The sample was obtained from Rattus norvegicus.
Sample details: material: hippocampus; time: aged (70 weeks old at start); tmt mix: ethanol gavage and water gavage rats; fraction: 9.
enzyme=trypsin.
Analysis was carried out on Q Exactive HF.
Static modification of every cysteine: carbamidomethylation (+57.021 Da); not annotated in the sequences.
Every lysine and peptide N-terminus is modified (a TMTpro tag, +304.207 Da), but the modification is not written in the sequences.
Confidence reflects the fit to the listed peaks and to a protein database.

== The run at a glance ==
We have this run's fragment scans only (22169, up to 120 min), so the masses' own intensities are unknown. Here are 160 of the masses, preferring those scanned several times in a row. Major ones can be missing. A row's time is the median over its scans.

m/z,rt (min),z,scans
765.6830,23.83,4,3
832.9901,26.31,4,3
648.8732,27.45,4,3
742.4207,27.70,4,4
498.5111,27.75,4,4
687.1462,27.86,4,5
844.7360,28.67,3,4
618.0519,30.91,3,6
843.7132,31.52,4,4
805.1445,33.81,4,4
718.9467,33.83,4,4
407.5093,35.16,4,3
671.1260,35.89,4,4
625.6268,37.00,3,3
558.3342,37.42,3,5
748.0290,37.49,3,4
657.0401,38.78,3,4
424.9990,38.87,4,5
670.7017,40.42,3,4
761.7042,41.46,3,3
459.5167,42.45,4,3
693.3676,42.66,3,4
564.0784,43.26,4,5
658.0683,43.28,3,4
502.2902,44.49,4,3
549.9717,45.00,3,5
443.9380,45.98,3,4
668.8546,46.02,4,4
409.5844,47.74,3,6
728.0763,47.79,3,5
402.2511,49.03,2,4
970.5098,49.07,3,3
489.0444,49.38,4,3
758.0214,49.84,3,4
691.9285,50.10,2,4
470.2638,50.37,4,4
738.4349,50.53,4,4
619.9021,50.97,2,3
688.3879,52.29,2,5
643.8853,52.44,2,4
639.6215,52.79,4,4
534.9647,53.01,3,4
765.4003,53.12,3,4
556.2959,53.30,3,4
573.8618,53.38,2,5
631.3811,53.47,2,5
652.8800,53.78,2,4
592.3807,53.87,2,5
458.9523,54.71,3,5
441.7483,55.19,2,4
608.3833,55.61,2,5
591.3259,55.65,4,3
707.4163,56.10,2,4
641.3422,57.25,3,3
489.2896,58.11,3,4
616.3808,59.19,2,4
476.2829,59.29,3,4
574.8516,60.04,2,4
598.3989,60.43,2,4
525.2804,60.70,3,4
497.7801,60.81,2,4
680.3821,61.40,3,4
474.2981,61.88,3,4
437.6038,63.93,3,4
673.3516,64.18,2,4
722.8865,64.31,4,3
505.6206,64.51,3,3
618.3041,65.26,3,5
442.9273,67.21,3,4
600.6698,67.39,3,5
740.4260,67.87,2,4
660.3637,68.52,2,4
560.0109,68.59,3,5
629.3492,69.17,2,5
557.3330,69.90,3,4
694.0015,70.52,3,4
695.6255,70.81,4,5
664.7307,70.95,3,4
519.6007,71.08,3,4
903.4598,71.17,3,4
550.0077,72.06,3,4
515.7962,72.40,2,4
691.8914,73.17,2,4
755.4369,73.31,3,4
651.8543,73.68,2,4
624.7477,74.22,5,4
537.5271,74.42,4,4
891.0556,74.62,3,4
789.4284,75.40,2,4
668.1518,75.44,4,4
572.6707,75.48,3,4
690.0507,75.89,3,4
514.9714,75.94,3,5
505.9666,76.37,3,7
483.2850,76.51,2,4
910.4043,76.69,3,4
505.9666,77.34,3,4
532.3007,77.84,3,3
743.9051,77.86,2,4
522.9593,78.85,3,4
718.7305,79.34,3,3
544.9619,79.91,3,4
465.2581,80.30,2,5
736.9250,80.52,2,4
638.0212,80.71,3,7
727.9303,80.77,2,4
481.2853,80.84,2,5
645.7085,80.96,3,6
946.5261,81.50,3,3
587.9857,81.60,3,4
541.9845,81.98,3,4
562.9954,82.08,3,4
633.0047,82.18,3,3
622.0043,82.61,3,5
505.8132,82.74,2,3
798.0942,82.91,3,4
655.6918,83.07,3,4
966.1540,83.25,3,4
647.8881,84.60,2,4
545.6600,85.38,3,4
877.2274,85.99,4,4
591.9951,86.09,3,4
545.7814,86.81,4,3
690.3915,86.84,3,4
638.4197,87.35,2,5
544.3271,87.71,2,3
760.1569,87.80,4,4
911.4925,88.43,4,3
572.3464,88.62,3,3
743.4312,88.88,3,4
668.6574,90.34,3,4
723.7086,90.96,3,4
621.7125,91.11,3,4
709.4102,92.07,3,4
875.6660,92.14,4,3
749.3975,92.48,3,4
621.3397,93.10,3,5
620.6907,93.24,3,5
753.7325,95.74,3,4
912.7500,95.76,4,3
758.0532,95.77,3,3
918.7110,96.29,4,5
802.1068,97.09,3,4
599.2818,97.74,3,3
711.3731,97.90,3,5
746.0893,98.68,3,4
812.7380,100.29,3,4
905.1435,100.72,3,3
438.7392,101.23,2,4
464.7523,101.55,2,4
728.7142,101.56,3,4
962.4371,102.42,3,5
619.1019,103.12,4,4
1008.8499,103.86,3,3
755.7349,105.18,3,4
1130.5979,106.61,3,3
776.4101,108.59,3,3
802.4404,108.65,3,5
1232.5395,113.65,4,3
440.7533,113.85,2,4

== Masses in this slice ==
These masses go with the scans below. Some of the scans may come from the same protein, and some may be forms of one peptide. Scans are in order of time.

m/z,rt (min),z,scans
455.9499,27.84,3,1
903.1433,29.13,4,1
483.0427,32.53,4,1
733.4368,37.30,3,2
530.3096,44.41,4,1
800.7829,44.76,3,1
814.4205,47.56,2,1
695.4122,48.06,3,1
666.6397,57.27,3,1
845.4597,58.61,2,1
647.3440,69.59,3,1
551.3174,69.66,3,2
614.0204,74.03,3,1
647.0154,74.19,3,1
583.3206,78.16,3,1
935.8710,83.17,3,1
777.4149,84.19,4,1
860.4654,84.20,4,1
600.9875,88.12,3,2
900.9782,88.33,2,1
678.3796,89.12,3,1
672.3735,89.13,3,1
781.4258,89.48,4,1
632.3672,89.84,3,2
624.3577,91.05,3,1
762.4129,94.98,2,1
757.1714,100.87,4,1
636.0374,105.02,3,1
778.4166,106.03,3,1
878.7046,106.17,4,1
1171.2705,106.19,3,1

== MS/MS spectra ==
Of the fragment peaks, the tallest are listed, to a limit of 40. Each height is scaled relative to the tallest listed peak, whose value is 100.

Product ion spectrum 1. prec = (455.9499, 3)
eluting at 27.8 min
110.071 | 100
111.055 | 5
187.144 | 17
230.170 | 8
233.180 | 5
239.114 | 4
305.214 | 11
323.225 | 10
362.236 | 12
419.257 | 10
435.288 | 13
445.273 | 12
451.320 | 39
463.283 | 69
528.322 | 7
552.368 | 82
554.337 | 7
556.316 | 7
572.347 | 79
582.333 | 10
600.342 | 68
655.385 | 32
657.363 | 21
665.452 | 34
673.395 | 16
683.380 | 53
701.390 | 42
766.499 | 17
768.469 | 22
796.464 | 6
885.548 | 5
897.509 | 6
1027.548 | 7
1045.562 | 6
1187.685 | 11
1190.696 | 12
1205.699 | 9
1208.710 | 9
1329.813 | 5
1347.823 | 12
Top candidate: GTHTLTK
Est. probability: 99%
Fragment ions:
H immonium	110.071
int TH	239.114
tag ion	305.214
b1	362.236
a2	435.288
b2-H2O	445.273
y1	451.320
b2	463.283
y2	552.368
a3	572.347
b3-H2O	582.333
b3	600.342
y3	665.452
a4	673.395
b4-H2O	683.380
b4	701.390
y4	766.499
b5-H2O	796.464
y5-H2O	885.548
b6-H2O	897.509

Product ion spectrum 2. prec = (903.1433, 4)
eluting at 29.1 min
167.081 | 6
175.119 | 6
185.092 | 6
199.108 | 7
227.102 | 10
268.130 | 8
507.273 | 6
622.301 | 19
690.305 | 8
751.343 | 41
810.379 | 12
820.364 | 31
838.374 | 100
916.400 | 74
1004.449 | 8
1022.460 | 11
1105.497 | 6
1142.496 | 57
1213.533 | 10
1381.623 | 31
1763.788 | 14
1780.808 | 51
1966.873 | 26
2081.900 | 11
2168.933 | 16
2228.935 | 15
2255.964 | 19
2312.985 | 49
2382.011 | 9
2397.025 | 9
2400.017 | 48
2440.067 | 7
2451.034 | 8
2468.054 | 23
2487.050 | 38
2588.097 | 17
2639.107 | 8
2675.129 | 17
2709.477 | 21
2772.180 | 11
Top candidate: SDDESPSTSSGSSDADQRDPAAPEPEEQEER
Est. probability: 99%
Fragment ions:
int SP-H2O	167.081
y1	175.119
int SP	185.092
int PE-CO	199.108
int PE	227.102
b2	507.273
b3	622.301
y5	690.305
b4	751.343
a5	810.379
b5-H2O	820.364
b5	838.374
y7	916.400
b7-H2O	1004.449
b7	1022.460
b8-H2O	1105.497
y9	1142.496
y10	1213.533
y12	1381.623
y15-NH3	1763.788
y15	1780.808
y17	1966.873
y18	2081.900
y19	2168.933
b19	2228.935
y20	2255.964
y21	2312.985
y22-H2O	2382.011
b21	2397.025
y22	2400.017
a22	2440.067
b22-NH3	2451.034
b22	2468.054
y23	2487.050
y24	2588.097
y25	2675.129
y26	2772.180

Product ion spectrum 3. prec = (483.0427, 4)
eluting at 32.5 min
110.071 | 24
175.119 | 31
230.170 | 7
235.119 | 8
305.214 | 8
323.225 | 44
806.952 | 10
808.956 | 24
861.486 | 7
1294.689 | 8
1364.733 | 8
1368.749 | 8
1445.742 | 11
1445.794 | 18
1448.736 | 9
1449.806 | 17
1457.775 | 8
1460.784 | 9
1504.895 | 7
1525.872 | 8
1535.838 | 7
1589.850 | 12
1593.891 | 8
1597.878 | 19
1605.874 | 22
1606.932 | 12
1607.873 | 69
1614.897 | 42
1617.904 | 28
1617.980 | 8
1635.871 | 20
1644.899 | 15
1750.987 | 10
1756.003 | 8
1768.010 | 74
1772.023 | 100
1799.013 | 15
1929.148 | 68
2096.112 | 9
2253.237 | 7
Top candidate: not identified

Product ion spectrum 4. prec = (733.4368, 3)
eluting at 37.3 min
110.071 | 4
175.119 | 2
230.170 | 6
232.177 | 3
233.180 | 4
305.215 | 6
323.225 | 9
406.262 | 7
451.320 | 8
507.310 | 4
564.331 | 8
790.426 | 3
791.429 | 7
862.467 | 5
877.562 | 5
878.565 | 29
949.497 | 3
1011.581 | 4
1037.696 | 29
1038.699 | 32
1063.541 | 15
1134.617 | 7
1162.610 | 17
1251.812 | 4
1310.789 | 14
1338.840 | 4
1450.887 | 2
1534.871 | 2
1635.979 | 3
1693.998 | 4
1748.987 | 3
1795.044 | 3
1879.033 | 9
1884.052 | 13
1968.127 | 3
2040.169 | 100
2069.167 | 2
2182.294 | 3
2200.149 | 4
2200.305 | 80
Top candidate: TTGPEASGGVPGKK
Est. probability: 90%
Fragment ions:
tag ion	305.215
b1	406.262
y1	451.320
b2	507.310
b3	564.331
b5	790.426
y4	1037.696
y4 iso1	1038.699

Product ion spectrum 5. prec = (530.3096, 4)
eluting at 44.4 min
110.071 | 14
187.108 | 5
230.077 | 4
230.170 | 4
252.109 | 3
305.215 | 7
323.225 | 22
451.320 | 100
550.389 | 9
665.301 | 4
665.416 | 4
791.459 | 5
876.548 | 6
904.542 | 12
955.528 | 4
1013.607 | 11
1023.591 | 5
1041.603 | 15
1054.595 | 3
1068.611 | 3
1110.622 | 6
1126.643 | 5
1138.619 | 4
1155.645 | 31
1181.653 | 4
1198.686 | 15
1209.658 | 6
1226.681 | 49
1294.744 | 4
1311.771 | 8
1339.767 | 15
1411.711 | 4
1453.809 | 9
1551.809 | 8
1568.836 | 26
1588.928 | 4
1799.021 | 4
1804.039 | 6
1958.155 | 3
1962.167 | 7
Top candidate: TGLSQLHNALNDVK
Est. probability: 99%
Fragment ions:
H immonium	110.071
int ND	230.077
int HN	252.109
tag ion	305.215
y1	451.320
y2	550.389
y3	665.416
b5	791.459
a6	876.548
b6	904.542
a7	1013.607
b7-H2O	1023.591
b7	1041.603
b8-NH3	1138.619
b8	1155.645
a9	1198.686
b9-NH3	1209.658
b9	1226.681
a10	1311.771
b10	1339.767
b11	1453.809
b12-NH3	1551.809
b12	1568.836

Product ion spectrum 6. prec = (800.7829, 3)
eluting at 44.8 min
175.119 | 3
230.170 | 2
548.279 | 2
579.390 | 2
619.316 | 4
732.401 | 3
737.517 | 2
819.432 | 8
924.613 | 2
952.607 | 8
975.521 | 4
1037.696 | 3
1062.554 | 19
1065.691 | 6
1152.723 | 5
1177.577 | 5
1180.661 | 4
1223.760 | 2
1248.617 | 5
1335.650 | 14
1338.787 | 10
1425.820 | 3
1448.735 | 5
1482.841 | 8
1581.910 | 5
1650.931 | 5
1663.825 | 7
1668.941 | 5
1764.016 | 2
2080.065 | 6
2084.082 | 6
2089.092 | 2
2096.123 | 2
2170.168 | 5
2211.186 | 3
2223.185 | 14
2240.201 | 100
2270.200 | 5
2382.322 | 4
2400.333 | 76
Top candidate: KSQISADSGVSLASASQR
Est. probability: 99%
Fragment ions:
y1	175.119
y5	548.279
y6	619.316
y7	732.401
b1	737.517
y8	819.432
a3	924.613
b3	952.607
y10	975.521
a4	1037.696
y11	1062.554
b4	1065.691
b5	1152.723
y12	1177.577
b6	1223.760
y13	1248.617
y14	1335.650
b7	1338.787
b8	1425.820
y15	1448.735
b9	1482.841
b10	1581.910
b11-H2O	1650.931
y17	1663.825
b11	1668.941
b12-H2O	1764.016
precursor	2400.333

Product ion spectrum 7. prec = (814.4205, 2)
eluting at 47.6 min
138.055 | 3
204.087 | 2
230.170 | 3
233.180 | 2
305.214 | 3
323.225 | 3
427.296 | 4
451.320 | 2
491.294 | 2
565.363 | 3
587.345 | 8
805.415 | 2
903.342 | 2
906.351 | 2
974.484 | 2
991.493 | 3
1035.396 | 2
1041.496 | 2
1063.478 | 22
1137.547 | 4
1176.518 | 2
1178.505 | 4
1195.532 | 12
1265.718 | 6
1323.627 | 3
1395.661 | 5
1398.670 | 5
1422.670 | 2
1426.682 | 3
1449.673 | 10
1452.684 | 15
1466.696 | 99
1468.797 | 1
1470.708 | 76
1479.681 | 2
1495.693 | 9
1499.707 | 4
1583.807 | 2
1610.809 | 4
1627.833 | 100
Top candidate: WYNGTDNK with a sodium ion in place of a proton (+21.982 Da); the site is not settled
Est. probability: 40%
Fragment ions:
tag ion	305.214
y1	451.320
b1	491.294
y2	565.363
precursor-H2O^2	805.415
y6	974.484
b6	1063.478
y7	1137.547
precursor	1627.833

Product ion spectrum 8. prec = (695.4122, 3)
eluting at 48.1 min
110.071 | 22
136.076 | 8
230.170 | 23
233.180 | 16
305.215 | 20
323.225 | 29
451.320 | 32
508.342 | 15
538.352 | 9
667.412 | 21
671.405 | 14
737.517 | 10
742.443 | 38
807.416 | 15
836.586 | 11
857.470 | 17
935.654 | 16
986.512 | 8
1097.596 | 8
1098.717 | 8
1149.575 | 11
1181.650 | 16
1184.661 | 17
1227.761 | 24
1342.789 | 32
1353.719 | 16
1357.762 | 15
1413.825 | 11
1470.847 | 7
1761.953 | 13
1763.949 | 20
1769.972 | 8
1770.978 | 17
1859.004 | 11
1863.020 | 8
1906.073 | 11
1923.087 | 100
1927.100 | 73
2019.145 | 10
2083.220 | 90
Top candidate: KVVYENAYGK at M+1
Est. probability: 90%
Fragment ions:
Y immonium	136.076
tag ion	305.215
y1	451.320
y2	508.342
y3	671.405
b1	737.517
y4	742.443
b2	836.586
b3	935.654
b4	1098.717
b5	1227.761

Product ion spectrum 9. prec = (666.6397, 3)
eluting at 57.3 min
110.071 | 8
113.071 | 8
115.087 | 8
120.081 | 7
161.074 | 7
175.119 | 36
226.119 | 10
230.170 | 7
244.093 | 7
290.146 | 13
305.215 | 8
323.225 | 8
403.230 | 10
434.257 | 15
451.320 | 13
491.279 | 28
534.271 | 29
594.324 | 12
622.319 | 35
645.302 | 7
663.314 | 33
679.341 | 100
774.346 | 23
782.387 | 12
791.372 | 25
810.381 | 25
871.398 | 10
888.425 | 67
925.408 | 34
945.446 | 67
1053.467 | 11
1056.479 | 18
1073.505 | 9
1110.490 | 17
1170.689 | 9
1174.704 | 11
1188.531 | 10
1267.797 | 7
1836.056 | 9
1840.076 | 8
Top candidate: EGMGMDQGPQEMIDR
Est. probability: 99%
Fragment ions:
y1	175.119
int PQ	226.119
int DQ	244.093
y2	290.146
tag ion	305.215
y3	403.230
b1	434.257
b2	491.279
y4	534.271
a3	594.324
b3	622.319
y5-H2O	645.302
y5	663.314
b4	679.341
y6-NH3	774.346
a5	782.387
y6	791.372
b5	810.381
y7-NH3	871.398
y7	888.425
b6	925.408
y8	945.446
b7	1053.467
y9-NH3	1056.479
y9	1073.505
b8	1110.490
y10	1188.531

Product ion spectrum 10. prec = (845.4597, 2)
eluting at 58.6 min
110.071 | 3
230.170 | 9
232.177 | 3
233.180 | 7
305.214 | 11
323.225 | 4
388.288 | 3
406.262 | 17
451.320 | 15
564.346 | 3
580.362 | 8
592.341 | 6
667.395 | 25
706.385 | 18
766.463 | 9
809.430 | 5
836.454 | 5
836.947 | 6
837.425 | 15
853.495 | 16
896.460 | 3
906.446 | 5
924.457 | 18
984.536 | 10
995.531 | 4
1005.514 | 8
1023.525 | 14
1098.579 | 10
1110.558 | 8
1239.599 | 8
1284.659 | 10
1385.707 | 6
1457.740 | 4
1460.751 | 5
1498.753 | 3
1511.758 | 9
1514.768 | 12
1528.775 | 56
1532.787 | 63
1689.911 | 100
Top candidate: TWNMSVSEK
Est. probability: 99%
Fragment ions:
tag ion	305.214
b1	406.262
y1	451.320
a2	564.346
y2	580.362
b2	592.341
y3	667.395
b3	706.385
y4	766.463
a4	809.430
precursor-H2O^2	836.454
precursor-NH3^2	836.947
b4	837.425
y5	853.495
a5	896.460
b5-H2O	906.446
b5	924.457
y6	984.536
a6	995.531
b6-H2O	1005.514
b6	1023.525
y7	1098.579
b7	1110.558
b8	1239.599
y8	1284.659
precursor	1689.911

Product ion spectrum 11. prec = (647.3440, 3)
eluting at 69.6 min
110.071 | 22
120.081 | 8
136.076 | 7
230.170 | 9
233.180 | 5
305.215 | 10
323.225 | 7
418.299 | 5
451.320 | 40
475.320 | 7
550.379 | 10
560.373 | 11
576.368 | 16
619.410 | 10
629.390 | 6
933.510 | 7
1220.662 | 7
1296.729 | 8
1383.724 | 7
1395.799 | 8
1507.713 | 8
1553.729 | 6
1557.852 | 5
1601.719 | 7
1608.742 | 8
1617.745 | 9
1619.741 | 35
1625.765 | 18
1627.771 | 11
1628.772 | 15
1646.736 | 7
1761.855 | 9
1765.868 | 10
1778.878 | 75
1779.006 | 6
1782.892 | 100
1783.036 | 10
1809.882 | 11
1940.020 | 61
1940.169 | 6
Top candidate: SNCVLEAFGNAK with a sodium ion in place of a proton (+21.982 Da); the site is not settled
Est. probability: 35%
Fragment ions:
F immonium	120.081
tag ion	305.215
y1	451.320
precursor	1940.020

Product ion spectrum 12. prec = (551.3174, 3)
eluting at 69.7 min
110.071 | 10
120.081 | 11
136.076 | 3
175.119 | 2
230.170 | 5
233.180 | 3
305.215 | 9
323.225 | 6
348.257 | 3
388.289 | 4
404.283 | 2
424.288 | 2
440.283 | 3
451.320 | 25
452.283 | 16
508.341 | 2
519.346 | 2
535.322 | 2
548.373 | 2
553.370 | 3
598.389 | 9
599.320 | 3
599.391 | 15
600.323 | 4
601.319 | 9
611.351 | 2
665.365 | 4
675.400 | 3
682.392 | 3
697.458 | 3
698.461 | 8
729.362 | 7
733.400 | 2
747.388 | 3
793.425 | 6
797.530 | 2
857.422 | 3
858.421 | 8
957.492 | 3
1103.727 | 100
Top candidate: FM(ox)EQVVFK
Est. probability: 99%
Fragment ions:
F immonium	120.081
tag ion	305.215
a1	424.288
y1	451.320
b1	452.283
b2-CH4SO	535.322
y2	598.389
b2	599.320
y3	697.458

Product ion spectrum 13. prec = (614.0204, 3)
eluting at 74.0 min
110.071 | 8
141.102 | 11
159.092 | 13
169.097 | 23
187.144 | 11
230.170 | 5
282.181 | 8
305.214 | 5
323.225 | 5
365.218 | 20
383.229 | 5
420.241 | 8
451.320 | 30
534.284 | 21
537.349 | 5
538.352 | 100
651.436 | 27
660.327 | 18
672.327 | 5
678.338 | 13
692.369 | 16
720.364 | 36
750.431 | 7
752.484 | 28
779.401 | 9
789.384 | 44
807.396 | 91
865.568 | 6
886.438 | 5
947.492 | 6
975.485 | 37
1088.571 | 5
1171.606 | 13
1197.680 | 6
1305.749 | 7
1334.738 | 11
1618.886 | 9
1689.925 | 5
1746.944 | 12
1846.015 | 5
Top candidate: DNWSPALTISK
Est. probability: 99%
Fragment ions:
int PA-CO	141.102
W immonium	159.092
int PA	169.097
int PAL	282.181
tag ion	305.214
int PALT	383.229
b1	420.241
y1	451.320
b2	534.284
y2	538.352
y3	651.436
a3	692.369
b3	720.364
y4	752.484
a4	779.401
b4-H2O	789.384
b4	807.396
y5	865.568
b5-H2O	886.438
a6	947.492
b6	975.485
b7	1088.571
b8-H2O	1171.606

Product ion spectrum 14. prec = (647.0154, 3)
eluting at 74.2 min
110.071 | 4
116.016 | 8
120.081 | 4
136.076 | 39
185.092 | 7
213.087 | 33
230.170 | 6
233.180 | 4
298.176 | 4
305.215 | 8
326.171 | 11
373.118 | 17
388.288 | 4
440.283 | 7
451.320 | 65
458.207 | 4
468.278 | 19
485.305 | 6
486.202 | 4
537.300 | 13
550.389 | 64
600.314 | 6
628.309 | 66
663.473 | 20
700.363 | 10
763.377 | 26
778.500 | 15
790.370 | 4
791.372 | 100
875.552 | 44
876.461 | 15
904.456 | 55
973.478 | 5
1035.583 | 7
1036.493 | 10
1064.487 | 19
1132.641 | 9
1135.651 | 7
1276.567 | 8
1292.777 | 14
Top candidate: YCYICPDIVK
Est. probability: 99%
Fragment ions:
Y immonium	136.076
int PD-CO	185.092
int PD	213.087
tag ion	305.215
int PDI	326.171
int CPD	373.118
a1	440.283
y1	451.320
b1	468.278
int ICPD	486.202
y2	550.389
a2	600.314
b2	628.309
y3	663.473
a3	763.377
y4	778.500
b3	791.372
y5	875.552
a4	876.461
b4	904.456
y6	1035.583
a5	1036.493
b5	1064.487
b7	1276.567

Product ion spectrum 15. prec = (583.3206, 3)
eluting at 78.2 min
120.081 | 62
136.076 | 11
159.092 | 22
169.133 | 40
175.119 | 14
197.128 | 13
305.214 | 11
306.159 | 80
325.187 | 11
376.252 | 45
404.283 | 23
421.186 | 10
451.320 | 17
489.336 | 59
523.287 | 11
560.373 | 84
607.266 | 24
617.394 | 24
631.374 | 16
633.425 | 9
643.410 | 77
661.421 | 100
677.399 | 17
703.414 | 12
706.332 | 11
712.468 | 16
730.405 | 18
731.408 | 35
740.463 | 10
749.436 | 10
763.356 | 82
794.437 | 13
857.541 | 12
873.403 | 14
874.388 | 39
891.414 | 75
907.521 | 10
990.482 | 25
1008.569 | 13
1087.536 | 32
Top candidate: AIATPVQGVWDMR
Est. probability: 99%
Fragment ions:
W immonium	159.092
int PV-CO	169.133
y1	175.119
int PV	197.128
tag ion	305.214
y2	306.159
int PVQ	325.187
b1	376.252
y3	421.186
b2	489.336
b3	560.373
y4	607.266
a4	633.425
b4-H2O	643.410
b4	661.421
y5	706.332
b5-H2O	740.463
y6	763.356
b6	857.541
y7-H2O	873.403
y7-NH3	874.388
y7	891.414
y8	990.482
y9	1087.536

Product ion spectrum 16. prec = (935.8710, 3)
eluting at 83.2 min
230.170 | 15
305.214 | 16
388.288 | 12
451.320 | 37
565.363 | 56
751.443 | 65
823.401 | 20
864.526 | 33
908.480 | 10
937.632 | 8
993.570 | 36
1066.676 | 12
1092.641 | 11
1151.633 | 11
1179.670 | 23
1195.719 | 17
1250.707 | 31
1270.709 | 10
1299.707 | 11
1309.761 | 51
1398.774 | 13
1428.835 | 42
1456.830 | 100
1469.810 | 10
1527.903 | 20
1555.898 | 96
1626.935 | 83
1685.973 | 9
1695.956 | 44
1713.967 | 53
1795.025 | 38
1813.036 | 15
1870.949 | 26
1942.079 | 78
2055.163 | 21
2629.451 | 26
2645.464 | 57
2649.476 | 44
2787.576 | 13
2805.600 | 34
Top candidate: SLKEENFVASVELWNK
Est. probability: 99%
Fragment ions:
tag ion	305.214
y1	451.320
y2	565.363
y3	751.443
y4	864.526
b3	937.632
y5	993.570
b4	1066.676
y6	1092.641
y7	1179.670
b5	1195.719
y8	1250.707
b6	1309.761
a7	1428.835
b7	1456.830
a8	1527.903
b8	1555.898
b9	1626.935
a10	1685.973
b10-H2O	1695.956
b10	1713.967
b11-H2O	1795.025
b11	1813.036
b12	1942.079
b13	2055.163
precursor	2805.600

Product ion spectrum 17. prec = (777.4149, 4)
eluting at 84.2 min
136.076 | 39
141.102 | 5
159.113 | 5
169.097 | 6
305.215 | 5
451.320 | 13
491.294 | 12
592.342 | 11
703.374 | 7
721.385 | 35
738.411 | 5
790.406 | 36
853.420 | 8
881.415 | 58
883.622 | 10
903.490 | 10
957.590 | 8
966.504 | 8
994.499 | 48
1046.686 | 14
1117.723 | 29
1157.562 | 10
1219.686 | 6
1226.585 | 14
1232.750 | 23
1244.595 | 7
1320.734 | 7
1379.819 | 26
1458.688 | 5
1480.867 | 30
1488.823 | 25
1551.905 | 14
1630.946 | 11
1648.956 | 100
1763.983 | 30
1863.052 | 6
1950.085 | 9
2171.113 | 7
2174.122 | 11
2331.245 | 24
Top candidate: WTECLYSVDPATFDAYKK
Est. probability: 99%
Fragment ions:
Y immonium	136.076
int PA-CO	141.102
int PA	169.097
tag ion	305.215
y1	451.320
b1	491.294
b2	592.342
b3-H2O	703.374
b3	721.385
a4	853.420
b4	881.415
y2	883.622
a5	966.504
b5	994.499
y3	1046.686
y4	1117.723
b6	1157.562
b7-H2O	1226.585
y5	1232.750
b7	1244.595
y6	1379.819
b9	1458.688
y7	1480.867
y8	1551.905
y9-H2O	1630.946
y9	1648.956
y10	1763.983
y11	1863.052
y12	1950.085

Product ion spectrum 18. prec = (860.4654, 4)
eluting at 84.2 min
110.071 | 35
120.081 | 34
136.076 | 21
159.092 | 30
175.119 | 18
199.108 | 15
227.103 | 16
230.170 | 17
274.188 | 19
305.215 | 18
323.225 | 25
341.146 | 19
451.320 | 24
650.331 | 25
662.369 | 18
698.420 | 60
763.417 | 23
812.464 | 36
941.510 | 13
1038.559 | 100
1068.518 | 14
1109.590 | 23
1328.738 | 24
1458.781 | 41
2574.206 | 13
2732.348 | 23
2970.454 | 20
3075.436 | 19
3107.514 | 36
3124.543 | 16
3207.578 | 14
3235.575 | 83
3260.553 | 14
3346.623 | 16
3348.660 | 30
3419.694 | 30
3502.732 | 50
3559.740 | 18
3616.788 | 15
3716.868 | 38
Top candidate: SEEITTGSAWFSFLESHNKLDK
Est. probability: 60%
Fragment ions:
H immonium	110.071
F immonium	120.081
W immonium	159.092
tag ion	305.215
y1	451.320
b3	650.331
b4	763.417
b21-H2O	2970.454

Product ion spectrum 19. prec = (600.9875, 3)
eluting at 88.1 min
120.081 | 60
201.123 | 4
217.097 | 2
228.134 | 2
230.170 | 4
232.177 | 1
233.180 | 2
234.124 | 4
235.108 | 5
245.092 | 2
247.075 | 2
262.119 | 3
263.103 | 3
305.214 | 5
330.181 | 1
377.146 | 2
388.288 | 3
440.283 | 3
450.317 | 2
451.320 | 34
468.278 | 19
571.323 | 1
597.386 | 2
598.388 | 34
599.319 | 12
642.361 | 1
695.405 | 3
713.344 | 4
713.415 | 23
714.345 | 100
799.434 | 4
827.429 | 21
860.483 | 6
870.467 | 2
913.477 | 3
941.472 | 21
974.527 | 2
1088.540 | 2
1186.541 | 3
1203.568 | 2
Top candidate: YMDINFDFK
Est. probability: 99%
Fragment ions:
F immonium	120.081
int IN	228.134
int NF-CO	234.124
int FD-CO	235.108
int MD	247.075
int NF	262.119
int FD	263.103
tag ion	305.214
int NFD	377.146
a1	440.283
y1	451.320
b1	468.278
a2	571.323
y2	598.388
b2	599.319
y3-H2O	695.405
y3	713.415
b3	714.345
a4	799.434
b4	827.429
y4	860.483
a5	913.477
b5	941.472
y5	974.527
b6	1088.540
b7-NH3	1186.541
b7	1203.568

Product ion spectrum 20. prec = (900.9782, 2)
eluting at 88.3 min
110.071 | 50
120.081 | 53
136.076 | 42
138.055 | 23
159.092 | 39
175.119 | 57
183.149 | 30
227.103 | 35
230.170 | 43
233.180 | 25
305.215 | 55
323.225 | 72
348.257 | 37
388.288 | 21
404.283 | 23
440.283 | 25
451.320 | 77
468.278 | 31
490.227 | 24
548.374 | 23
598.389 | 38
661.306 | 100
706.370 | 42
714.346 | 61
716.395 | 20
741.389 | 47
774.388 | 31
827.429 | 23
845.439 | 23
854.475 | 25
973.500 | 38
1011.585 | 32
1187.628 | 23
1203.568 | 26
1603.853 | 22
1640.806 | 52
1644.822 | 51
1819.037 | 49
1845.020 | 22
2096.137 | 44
Same neutral mass as scan 19, in a different charge state and at about the same time. The peaks in common include scan 19's b1, b3, b4, b7, y1 and y2.
Top candidate: YMDINFDFK
Est. probability: 98%
Fragment ions:
F immonium	120.081
Y immonium	136.076
tag ion	305.215
a1	440.283
y1	451.320
b1	468.278
int DINF	490.227
y2	598.389
b3	714.346
b4	827.429
b7	1203.568

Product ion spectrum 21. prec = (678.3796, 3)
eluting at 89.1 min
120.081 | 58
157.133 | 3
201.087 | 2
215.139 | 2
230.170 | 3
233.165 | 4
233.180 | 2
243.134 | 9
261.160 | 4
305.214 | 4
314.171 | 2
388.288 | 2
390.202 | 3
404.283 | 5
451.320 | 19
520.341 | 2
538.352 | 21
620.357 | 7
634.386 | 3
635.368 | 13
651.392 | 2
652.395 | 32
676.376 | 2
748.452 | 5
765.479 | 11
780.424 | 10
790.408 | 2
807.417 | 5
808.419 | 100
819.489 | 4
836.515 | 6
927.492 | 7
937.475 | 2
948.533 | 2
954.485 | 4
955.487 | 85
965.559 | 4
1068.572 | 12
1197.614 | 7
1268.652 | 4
Top candidate: VTDGMFLEALNSK
Est. probability: 99%
Fragment ions:
F immonium	120.081
int EA	201.087
int LE-CO	215.139
int FL-CO	233.165
int LE	243.134
int FL	261.160
tag ion	305.214
int LEA	314.171
int FLE	390.202
b1	404.283
y1	451.320
y2-H2O	520.341
y2	538.352
b3	620.357
y3-H2O	634.386
y3-NH3	635.368
y3	652.395
y4-NH3	748.452
y4	765.479
a5	780.424
b5-H2O	790.408
b5	808.419
y5-NH3	819.489
y5	836.515
a6	927.492
b6-H2O	937.475
y6-NH3	948.533
b6	955.487
y6	965.559
b7	1068.572
b8	1197.614
b9	1268.652

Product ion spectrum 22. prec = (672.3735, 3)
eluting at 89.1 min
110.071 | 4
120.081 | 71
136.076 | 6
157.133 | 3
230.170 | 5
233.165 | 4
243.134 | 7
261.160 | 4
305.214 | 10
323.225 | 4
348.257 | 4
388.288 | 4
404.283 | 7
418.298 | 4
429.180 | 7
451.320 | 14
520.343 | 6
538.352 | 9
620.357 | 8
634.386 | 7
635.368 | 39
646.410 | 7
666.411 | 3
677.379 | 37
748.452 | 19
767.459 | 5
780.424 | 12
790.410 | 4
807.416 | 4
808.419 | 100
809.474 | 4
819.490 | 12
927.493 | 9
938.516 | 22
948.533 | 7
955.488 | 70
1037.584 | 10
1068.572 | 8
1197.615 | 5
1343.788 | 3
Top candidate: VTDGMFLE(-h2o)ALNSK
Est. probability: 35%
Other possibilities: VTDGMFLEALNS(-h2o)K (35%)
The site of the modification is ambiguous.
Fragment ions, taking the likeliest candidate:
F immonium	120.081
int FL-CO	233.165
int FL	261.160
tag ion	305.214
b1	404.283
y1	451.320
y2-H2O	520.343
y2	538.352
b3	620.357
y3-H2O	634.386
y3-NH3	635.368
b4	677.379
y4-NH3	748.452
a5	780.424
b5-H2O	790.410
b5	808.419
y5-NH3	819.490
a6	927.493
b6	955.488
b7	1068.572

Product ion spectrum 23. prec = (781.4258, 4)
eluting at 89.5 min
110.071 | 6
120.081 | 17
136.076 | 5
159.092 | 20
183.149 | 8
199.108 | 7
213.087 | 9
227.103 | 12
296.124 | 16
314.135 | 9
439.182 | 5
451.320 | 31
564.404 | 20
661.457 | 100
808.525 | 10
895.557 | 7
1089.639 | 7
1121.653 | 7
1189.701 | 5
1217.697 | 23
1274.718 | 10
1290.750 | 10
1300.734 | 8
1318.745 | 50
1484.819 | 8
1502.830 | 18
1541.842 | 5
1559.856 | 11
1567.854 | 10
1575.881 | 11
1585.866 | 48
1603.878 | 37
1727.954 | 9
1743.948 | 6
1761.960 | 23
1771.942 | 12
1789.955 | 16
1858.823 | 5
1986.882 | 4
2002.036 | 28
Top candidate: RLEVTWQTPSTWPDPESFPLK
Est. probability: 99%
Fragment ions:
F immonium	120.081
W immonium	159.092
int TP	199.108
int PD	213.087
int PE	227.103
int PES-H2O	296.124
int PES	314.135
int PDPE	439.182
y1	451.320
y2	564.404
y3	661.457
y4	808.525
y5	895.557
b6	1089.639
y7	1121.653
a7	1189.701
b7	1217.697
a8	1290.750
b8-H2O	1300.734
b8	1318.745
b10-H2O	1484.819
b10	1502.830
a11	1575.881
b11-H2O	1585.866
b11	1603.878
a12	1761.960
b12-H2O	1771.942
b12	1789.955
b14	2002.036

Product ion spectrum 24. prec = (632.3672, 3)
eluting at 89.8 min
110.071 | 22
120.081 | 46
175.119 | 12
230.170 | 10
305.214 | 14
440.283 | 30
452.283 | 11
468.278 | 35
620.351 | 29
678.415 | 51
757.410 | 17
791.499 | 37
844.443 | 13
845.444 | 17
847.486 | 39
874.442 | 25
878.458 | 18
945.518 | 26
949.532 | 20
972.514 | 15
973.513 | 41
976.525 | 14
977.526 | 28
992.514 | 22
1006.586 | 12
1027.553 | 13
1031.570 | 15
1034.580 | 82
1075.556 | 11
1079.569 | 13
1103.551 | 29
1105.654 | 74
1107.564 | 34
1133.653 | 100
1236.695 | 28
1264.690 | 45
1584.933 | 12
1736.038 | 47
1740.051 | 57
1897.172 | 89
Top candidate: YPLIIFSHGLGAFR
Est. probability: 99%
Fragment ions:
H immonium	110.071
F immonium	120.081
y1	175.119
tag ion	305.214
a1	440.283
b1	468.278
y6	620.351
b3	678.415
y7	757.410
b4	791.499
y8	844.443

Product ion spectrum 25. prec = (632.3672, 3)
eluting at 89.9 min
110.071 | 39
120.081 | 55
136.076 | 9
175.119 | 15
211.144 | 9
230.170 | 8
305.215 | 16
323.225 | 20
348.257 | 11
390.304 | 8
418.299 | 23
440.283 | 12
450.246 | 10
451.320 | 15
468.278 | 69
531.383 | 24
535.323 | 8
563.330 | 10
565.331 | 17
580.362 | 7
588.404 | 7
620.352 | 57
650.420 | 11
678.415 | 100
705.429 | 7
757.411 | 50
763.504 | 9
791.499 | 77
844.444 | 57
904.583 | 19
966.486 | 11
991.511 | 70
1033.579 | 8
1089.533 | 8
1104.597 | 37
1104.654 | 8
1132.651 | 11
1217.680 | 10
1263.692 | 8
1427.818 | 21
Same precursor as scan 24 and at about the same time. Shared peaks include that scan's b1, b3, b4, y1, y6, y7 and y8.
Top candidate: YPLIIFSHGLGAFR
Est. probability: 99%
Fragment ions:
H immonium	110.071
F immonium	120.081
Y immonium	136.076
y1	175.119
int PL	211.144
tag ion	305.215
a1	440.283
y4	450.246
b1	468.278
y5	563.330
b2	565.331
y6	620.352
a3	650.420
b3	678.415
y7	757.411
a4	763.504
b4	791.499
y8	844.444
b5	904.583
y9	991.511
y10	1104.597
y11	1217.680
y13	1427.818

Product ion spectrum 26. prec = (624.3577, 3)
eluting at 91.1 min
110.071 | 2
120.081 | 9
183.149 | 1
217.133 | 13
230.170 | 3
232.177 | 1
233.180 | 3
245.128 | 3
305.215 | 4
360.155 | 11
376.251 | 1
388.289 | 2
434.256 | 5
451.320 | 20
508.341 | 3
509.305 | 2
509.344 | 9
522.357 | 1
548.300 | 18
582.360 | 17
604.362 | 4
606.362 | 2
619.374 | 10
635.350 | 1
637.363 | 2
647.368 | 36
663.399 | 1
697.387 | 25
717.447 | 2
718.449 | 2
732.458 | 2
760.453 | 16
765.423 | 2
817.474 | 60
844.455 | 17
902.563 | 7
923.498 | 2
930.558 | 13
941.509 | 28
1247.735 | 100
Top candidate: ENVLGLPFDMK
Est. probability: 99%
Fragment ions:
F immonium	120.081
int PF-CO	217.133
int PF	245.128
tag ion	305.215
int PFD	360.155
b1	434.256
y1	451.320
b2	548.300
y2	582.360
a3	619.374
b3	647.368
y3	697.387
a4	732.458
b4	760.453
b5	817.474
y4	844.455
a6	902.563
y5-H2O	923.498
b6	930.558
y5	941.509

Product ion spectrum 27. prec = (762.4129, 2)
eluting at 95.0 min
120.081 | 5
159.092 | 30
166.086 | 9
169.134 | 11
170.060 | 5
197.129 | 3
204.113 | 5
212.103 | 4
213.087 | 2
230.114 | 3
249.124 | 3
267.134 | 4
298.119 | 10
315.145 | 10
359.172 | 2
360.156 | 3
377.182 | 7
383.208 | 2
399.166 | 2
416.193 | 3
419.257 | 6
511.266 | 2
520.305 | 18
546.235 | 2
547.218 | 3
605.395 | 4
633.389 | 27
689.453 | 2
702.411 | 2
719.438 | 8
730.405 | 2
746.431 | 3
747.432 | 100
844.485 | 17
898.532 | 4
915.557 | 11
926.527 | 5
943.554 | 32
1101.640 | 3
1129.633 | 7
Top candidate: NTLNPVWQTF
Est. probability: 99%
Fragment ions:
F immonium	120.081
W immonium	159.092
y1	166.086
int PV-CO	169.134
int PV	197.129
int NP	212.103
int QT	230.114
y2-H2O	249.124
y2	267.134
int WQ	315.145
y3-H2O	377.182
int PVW	383.208
int WQT	416.193
b1	419.257
int PVWQ	511.266
b2	520.305
a3	605.395
b3	633.389
a4	719.438
b4-NH3	730.405
b4	747.432
b5	844.485
a6	915.557
b6-NH3	926.527
b6	943.554
a7	1101.640
b7	1129.633

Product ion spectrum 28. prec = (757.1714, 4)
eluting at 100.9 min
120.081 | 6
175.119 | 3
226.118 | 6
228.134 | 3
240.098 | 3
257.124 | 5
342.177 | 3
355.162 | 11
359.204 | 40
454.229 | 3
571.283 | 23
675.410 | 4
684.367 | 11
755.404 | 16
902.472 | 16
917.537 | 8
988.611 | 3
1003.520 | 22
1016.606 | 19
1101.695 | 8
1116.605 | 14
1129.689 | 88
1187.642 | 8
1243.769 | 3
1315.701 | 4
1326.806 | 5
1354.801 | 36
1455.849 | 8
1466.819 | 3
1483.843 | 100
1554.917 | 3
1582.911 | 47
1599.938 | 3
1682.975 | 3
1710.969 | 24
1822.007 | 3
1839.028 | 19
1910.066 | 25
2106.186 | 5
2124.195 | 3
Top candidate: RVDIEVLPQEVQQALTFALPDPSR
Est. probability: 99%
Fragment ions:
F immonium	120.081
y1	175.119
int PQ	226.118
int VQ	228.134
int QQ	257.124
y3-NH3	342.177
int PQE	355.162
y3	359.204
int PQEV	454.229
y5	571.283
b3	675.410
y6	684.367
y7	755.404
y8	902.472
b5	917.537
a6	988.611
y9	1003.520
b6	1016.606
a7	1101.695
y10	1116.605
b7	1129.689
y11	1187.642
y12	1315.701
a9	1326.806
b9	1354.801
a10	1455.849
b10-NH3	1466.819
b10	1483.843
a11	1554.917
b11	1582.911
a12	1682.975
b12	1710.969
b13-NH3	1822.007
b13	1839.028
b14	1910.066
b16-H2O	2106.186
b16	2124.195

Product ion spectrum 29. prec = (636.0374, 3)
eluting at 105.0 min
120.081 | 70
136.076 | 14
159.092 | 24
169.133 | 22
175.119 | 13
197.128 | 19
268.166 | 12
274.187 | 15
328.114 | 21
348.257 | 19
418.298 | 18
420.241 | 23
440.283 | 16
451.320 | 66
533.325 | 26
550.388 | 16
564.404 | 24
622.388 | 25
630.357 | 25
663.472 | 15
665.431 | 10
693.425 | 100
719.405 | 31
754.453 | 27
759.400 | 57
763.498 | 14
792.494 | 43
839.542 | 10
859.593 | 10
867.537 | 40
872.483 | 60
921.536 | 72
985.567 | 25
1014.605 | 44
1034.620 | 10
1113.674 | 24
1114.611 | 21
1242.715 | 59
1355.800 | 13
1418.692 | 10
Top candidate: IFGAVEILENLEVR
Est. probability: 99%
Fragment ions:
F immonium	120.081
y1	175.119
y2	274.187
b1	418.298
b3	622.388
y5	630.357
a4	665.431
b4	693.425
y6	759.400
b5	792.494
y7	872.483
b6	921.536
y8	985.567
b7	1034.620
y9	1114.611

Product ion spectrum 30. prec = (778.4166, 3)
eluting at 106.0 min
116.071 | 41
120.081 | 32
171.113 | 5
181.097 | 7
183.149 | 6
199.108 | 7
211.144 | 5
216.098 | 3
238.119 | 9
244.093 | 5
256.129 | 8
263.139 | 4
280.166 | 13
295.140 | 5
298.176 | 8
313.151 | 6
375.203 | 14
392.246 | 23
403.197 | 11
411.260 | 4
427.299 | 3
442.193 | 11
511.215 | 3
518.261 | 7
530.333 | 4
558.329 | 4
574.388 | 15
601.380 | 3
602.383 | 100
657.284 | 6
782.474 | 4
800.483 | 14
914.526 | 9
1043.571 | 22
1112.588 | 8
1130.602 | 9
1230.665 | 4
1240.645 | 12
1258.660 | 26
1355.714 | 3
Top candidate: SPLPTNESQPLSLFPTGFP
Est. probability: 99%
Fragment ions:
y1	116.071
F immonium	120.081
int PT-CO	171.113
int PT-H2O	181.097
int PL-CO	183.149
int PT	199.108
int PL	211.144
int TN	216.098
int PTG-H2O	238.119
int NE	244.093
int PTG	256.129
y2	263.139
int PLS-H2O	280.166
int PTN-H2O	295.140
int PLS	298.176
int PTN	313.151
b1	392.246
y4-H2O	403.197
int PLSL	411.260
int PTNE	442.193
y5	518.261
int PLSLF	558.329
a3	574.388
b3	602.383
int PTNESQ	657.284
b5-H2O	782.474
b5	800.483
b6	914.526
b7	1043.571
b8-H2O	1112.588
b8	1130.602
a9	1230.665
b9-H2O	1240.645
b9	1258.660
b10	1355.714

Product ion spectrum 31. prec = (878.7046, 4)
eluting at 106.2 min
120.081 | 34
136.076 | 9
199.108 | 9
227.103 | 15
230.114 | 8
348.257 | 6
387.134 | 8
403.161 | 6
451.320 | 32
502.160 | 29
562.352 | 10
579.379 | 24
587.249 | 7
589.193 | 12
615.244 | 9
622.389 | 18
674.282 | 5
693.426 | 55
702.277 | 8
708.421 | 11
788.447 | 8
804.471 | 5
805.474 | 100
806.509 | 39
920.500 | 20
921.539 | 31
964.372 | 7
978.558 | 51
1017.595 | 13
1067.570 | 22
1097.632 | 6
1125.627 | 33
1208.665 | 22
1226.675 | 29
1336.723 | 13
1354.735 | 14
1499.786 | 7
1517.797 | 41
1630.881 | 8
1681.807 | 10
Top candidate: GFLAIDGFTQYLLSPECDIFDPEQK
Est. probability: 99%
Fragment ions:
F immonium	120.081
Y immonium	136.076
int PE-CO	199.108
int PE	227.103
int TQ	230.114
int PEC	387.134
y1	451.320
int PECD	502.160
y2-NH3	562.352
y2	579.379
int PECDI	615.244
b3	622.389
b4	693.426
y3	708.421
y4-NH3	788.447
y4	805.474
b5	806.509
y5	920.500
b6	921.539
b7	978.558
y6	1067.570
a8	1097.632
b8	1125.627
b9-H2O	1208.665
b9	1226.675
b10-H2O	1336.723
b10	1354.735
b11-H2O	1499.786
b11	1517.797
b12	1630.881
y11	1681.807

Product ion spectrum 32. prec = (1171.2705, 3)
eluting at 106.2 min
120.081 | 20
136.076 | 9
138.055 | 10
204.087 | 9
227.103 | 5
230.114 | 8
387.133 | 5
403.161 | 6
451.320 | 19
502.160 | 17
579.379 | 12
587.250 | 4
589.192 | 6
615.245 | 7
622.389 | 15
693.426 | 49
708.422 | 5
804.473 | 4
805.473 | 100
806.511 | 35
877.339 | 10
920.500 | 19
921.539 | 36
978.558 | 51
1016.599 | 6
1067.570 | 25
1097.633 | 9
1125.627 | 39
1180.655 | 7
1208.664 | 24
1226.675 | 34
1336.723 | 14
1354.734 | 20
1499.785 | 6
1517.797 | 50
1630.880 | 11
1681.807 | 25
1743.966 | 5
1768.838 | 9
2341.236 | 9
Same neutral mass as scan 31, in a different charge state and at about the same time. The peaks in common include scan 31's b12, y1, y2, y3, y4, y5, y6 and y11.
Top candidate: GFLAIDGFTQYLLSPECDIFDPEQK
Est. probability: 99%
Fragment ions:
F immonium	120.081
Y immonium	136.076
int PE	227.103
int TQ	230.114
int PEC	387.133
y1	451.320
int PECD	502.160
y2	579.379
int PECDI	615.245
b3	622.389
b4	693.426
y3	708.422
y4	805.473
b5	806.511
y5	920.500
b6	921.539
b7	978.558
y6	1067.570
a8	1097.633
b8	1125.627
y7	1180.655
b9-H2O	1208.664
b9	1226.675
b10-H2O	1336.723
b10	1354.734
b11-H2O	1499.785
b11	1517.797
b12	1630.880
y11	1681.807
b13	1743.966
y12	1768.838

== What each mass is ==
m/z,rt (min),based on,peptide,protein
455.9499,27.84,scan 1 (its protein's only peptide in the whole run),GTHTLTK,Cst3 (rests on one peptide)
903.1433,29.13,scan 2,SDDESPSTSSGSSDADQRDPAAPEPEEQEER,Ube2e3
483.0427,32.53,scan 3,unlabelled,-
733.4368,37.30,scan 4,TTGPEASGGVPGKK,Cpne5
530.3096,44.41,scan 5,TGLSQLHNALNDVK,Exoc3
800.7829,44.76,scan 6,KSQISADSGVSLASASQR,Madd
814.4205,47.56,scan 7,WYNGTDNK + a sodium ion in place of a proton (+21.982 Da) (site open) (only a guess),"Got1, if the peptide is right"
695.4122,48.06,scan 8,KVVYENAYGK at M+1,-
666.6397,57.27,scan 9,EGMGMDQGPQEMIDR,Madd
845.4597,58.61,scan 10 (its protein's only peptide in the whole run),TWNMSVSEK,Thnsl1 (rests on one peptide)
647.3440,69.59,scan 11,SNCVLEAFGNAK with a sodium ion in place of a proton (+21.982 Da); the site is not settled (only a guess),"Myo1d, if the peptide is right"
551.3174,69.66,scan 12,FM(ox)EQVVFK,Actr3b
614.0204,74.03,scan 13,DNWSPALTISK,Ube2e3
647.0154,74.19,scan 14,YCYICPDIVK,Actr3b
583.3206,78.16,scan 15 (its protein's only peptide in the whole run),AIATPVQGVWDMR,Ago2 (rests on one peptide)
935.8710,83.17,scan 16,SLKEENFVASVELWNK,a variant or close relative of Madd
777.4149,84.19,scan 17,WTECLYSVDPATFDAYKK,Osbpl1a
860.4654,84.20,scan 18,SEEITTGSAWFSFLESHNKLDK (uncertain),"Pea15, if the peptide is right"
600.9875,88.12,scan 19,YMDINFDFK,Myo1d
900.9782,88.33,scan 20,YMDINFDFK,Myo1d
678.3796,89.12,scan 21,VTDGMFLEALNSK,Myo1d
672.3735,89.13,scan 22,VTDGMFLE(-h2o)ALNSK (only a guess),"Myo1d, if the peptide is right"
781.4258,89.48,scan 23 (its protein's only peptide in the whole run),RLEVTWQTPSTWPDPESFPLK,Cntfr (rests on one peptide)
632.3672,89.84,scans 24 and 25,YPLIIFSHGLGAFR,Pla2g7
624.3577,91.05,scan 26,ENVLGLPFDMK,Pla2g7
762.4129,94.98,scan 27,NTLNPVWQTF,Cpne5
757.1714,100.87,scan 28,RVDIEVLPQEVQQALTFALPDPSR,Madd
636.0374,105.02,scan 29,IFGAVEILENLEVR,Nup210
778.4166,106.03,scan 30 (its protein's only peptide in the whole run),SPLPTNESQPLSLFPTGFP,Bcas3 (rests on one peptide)
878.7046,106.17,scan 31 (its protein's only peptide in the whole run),GFLAIDGFTQYLLSPECDIFDPEQK,Plcl1 (rests on one peptide)
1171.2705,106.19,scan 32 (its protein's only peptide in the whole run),GFLAIDGFTQYLLSPECDIFDPEQK,Plcl1 (rests on one peptide)

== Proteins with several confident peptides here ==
- Scans 2 and 13: 2 peptides of E2 ubiquitin-conjugating enzyme (Ube2e3, F7F5A1). These scans cover residues 264-294 and 407-417 of its 463 residues.
- Scans 4 and 27: 2 peptides of Copine-5 (Cpne5, A0A8I6A0U5). These scans cover residues 165-178 and 240-249 of its 610 residues.
- Scans 6, 9, 16 and 28: 4 peptides of MAP kinase-activating death domain protein (Madd, O08873) or of its close relatives.
- Scans 12 and 14: 2 peptides of Actin related protein 3B (Actr3b, A0ABK0LJX9). These scans cover residues 136-143 and 275-284 of its 462 residues.
- Scans 19, 20 and 21: 2 peptides of Unconventional myosin-Id (Myo1d, Q63357). These scans cover residues 165-173 and 466-478 of its 1006 residues. Scans 11 and 22 may belong here too.
- Scans 24, 25 and 26: 2 peptides of Platelet-activating factor acetylhydrolase (Pla2g7, A0A8I6GE94). These scans cover residues 160-173 and 262-272 of its 457 residues.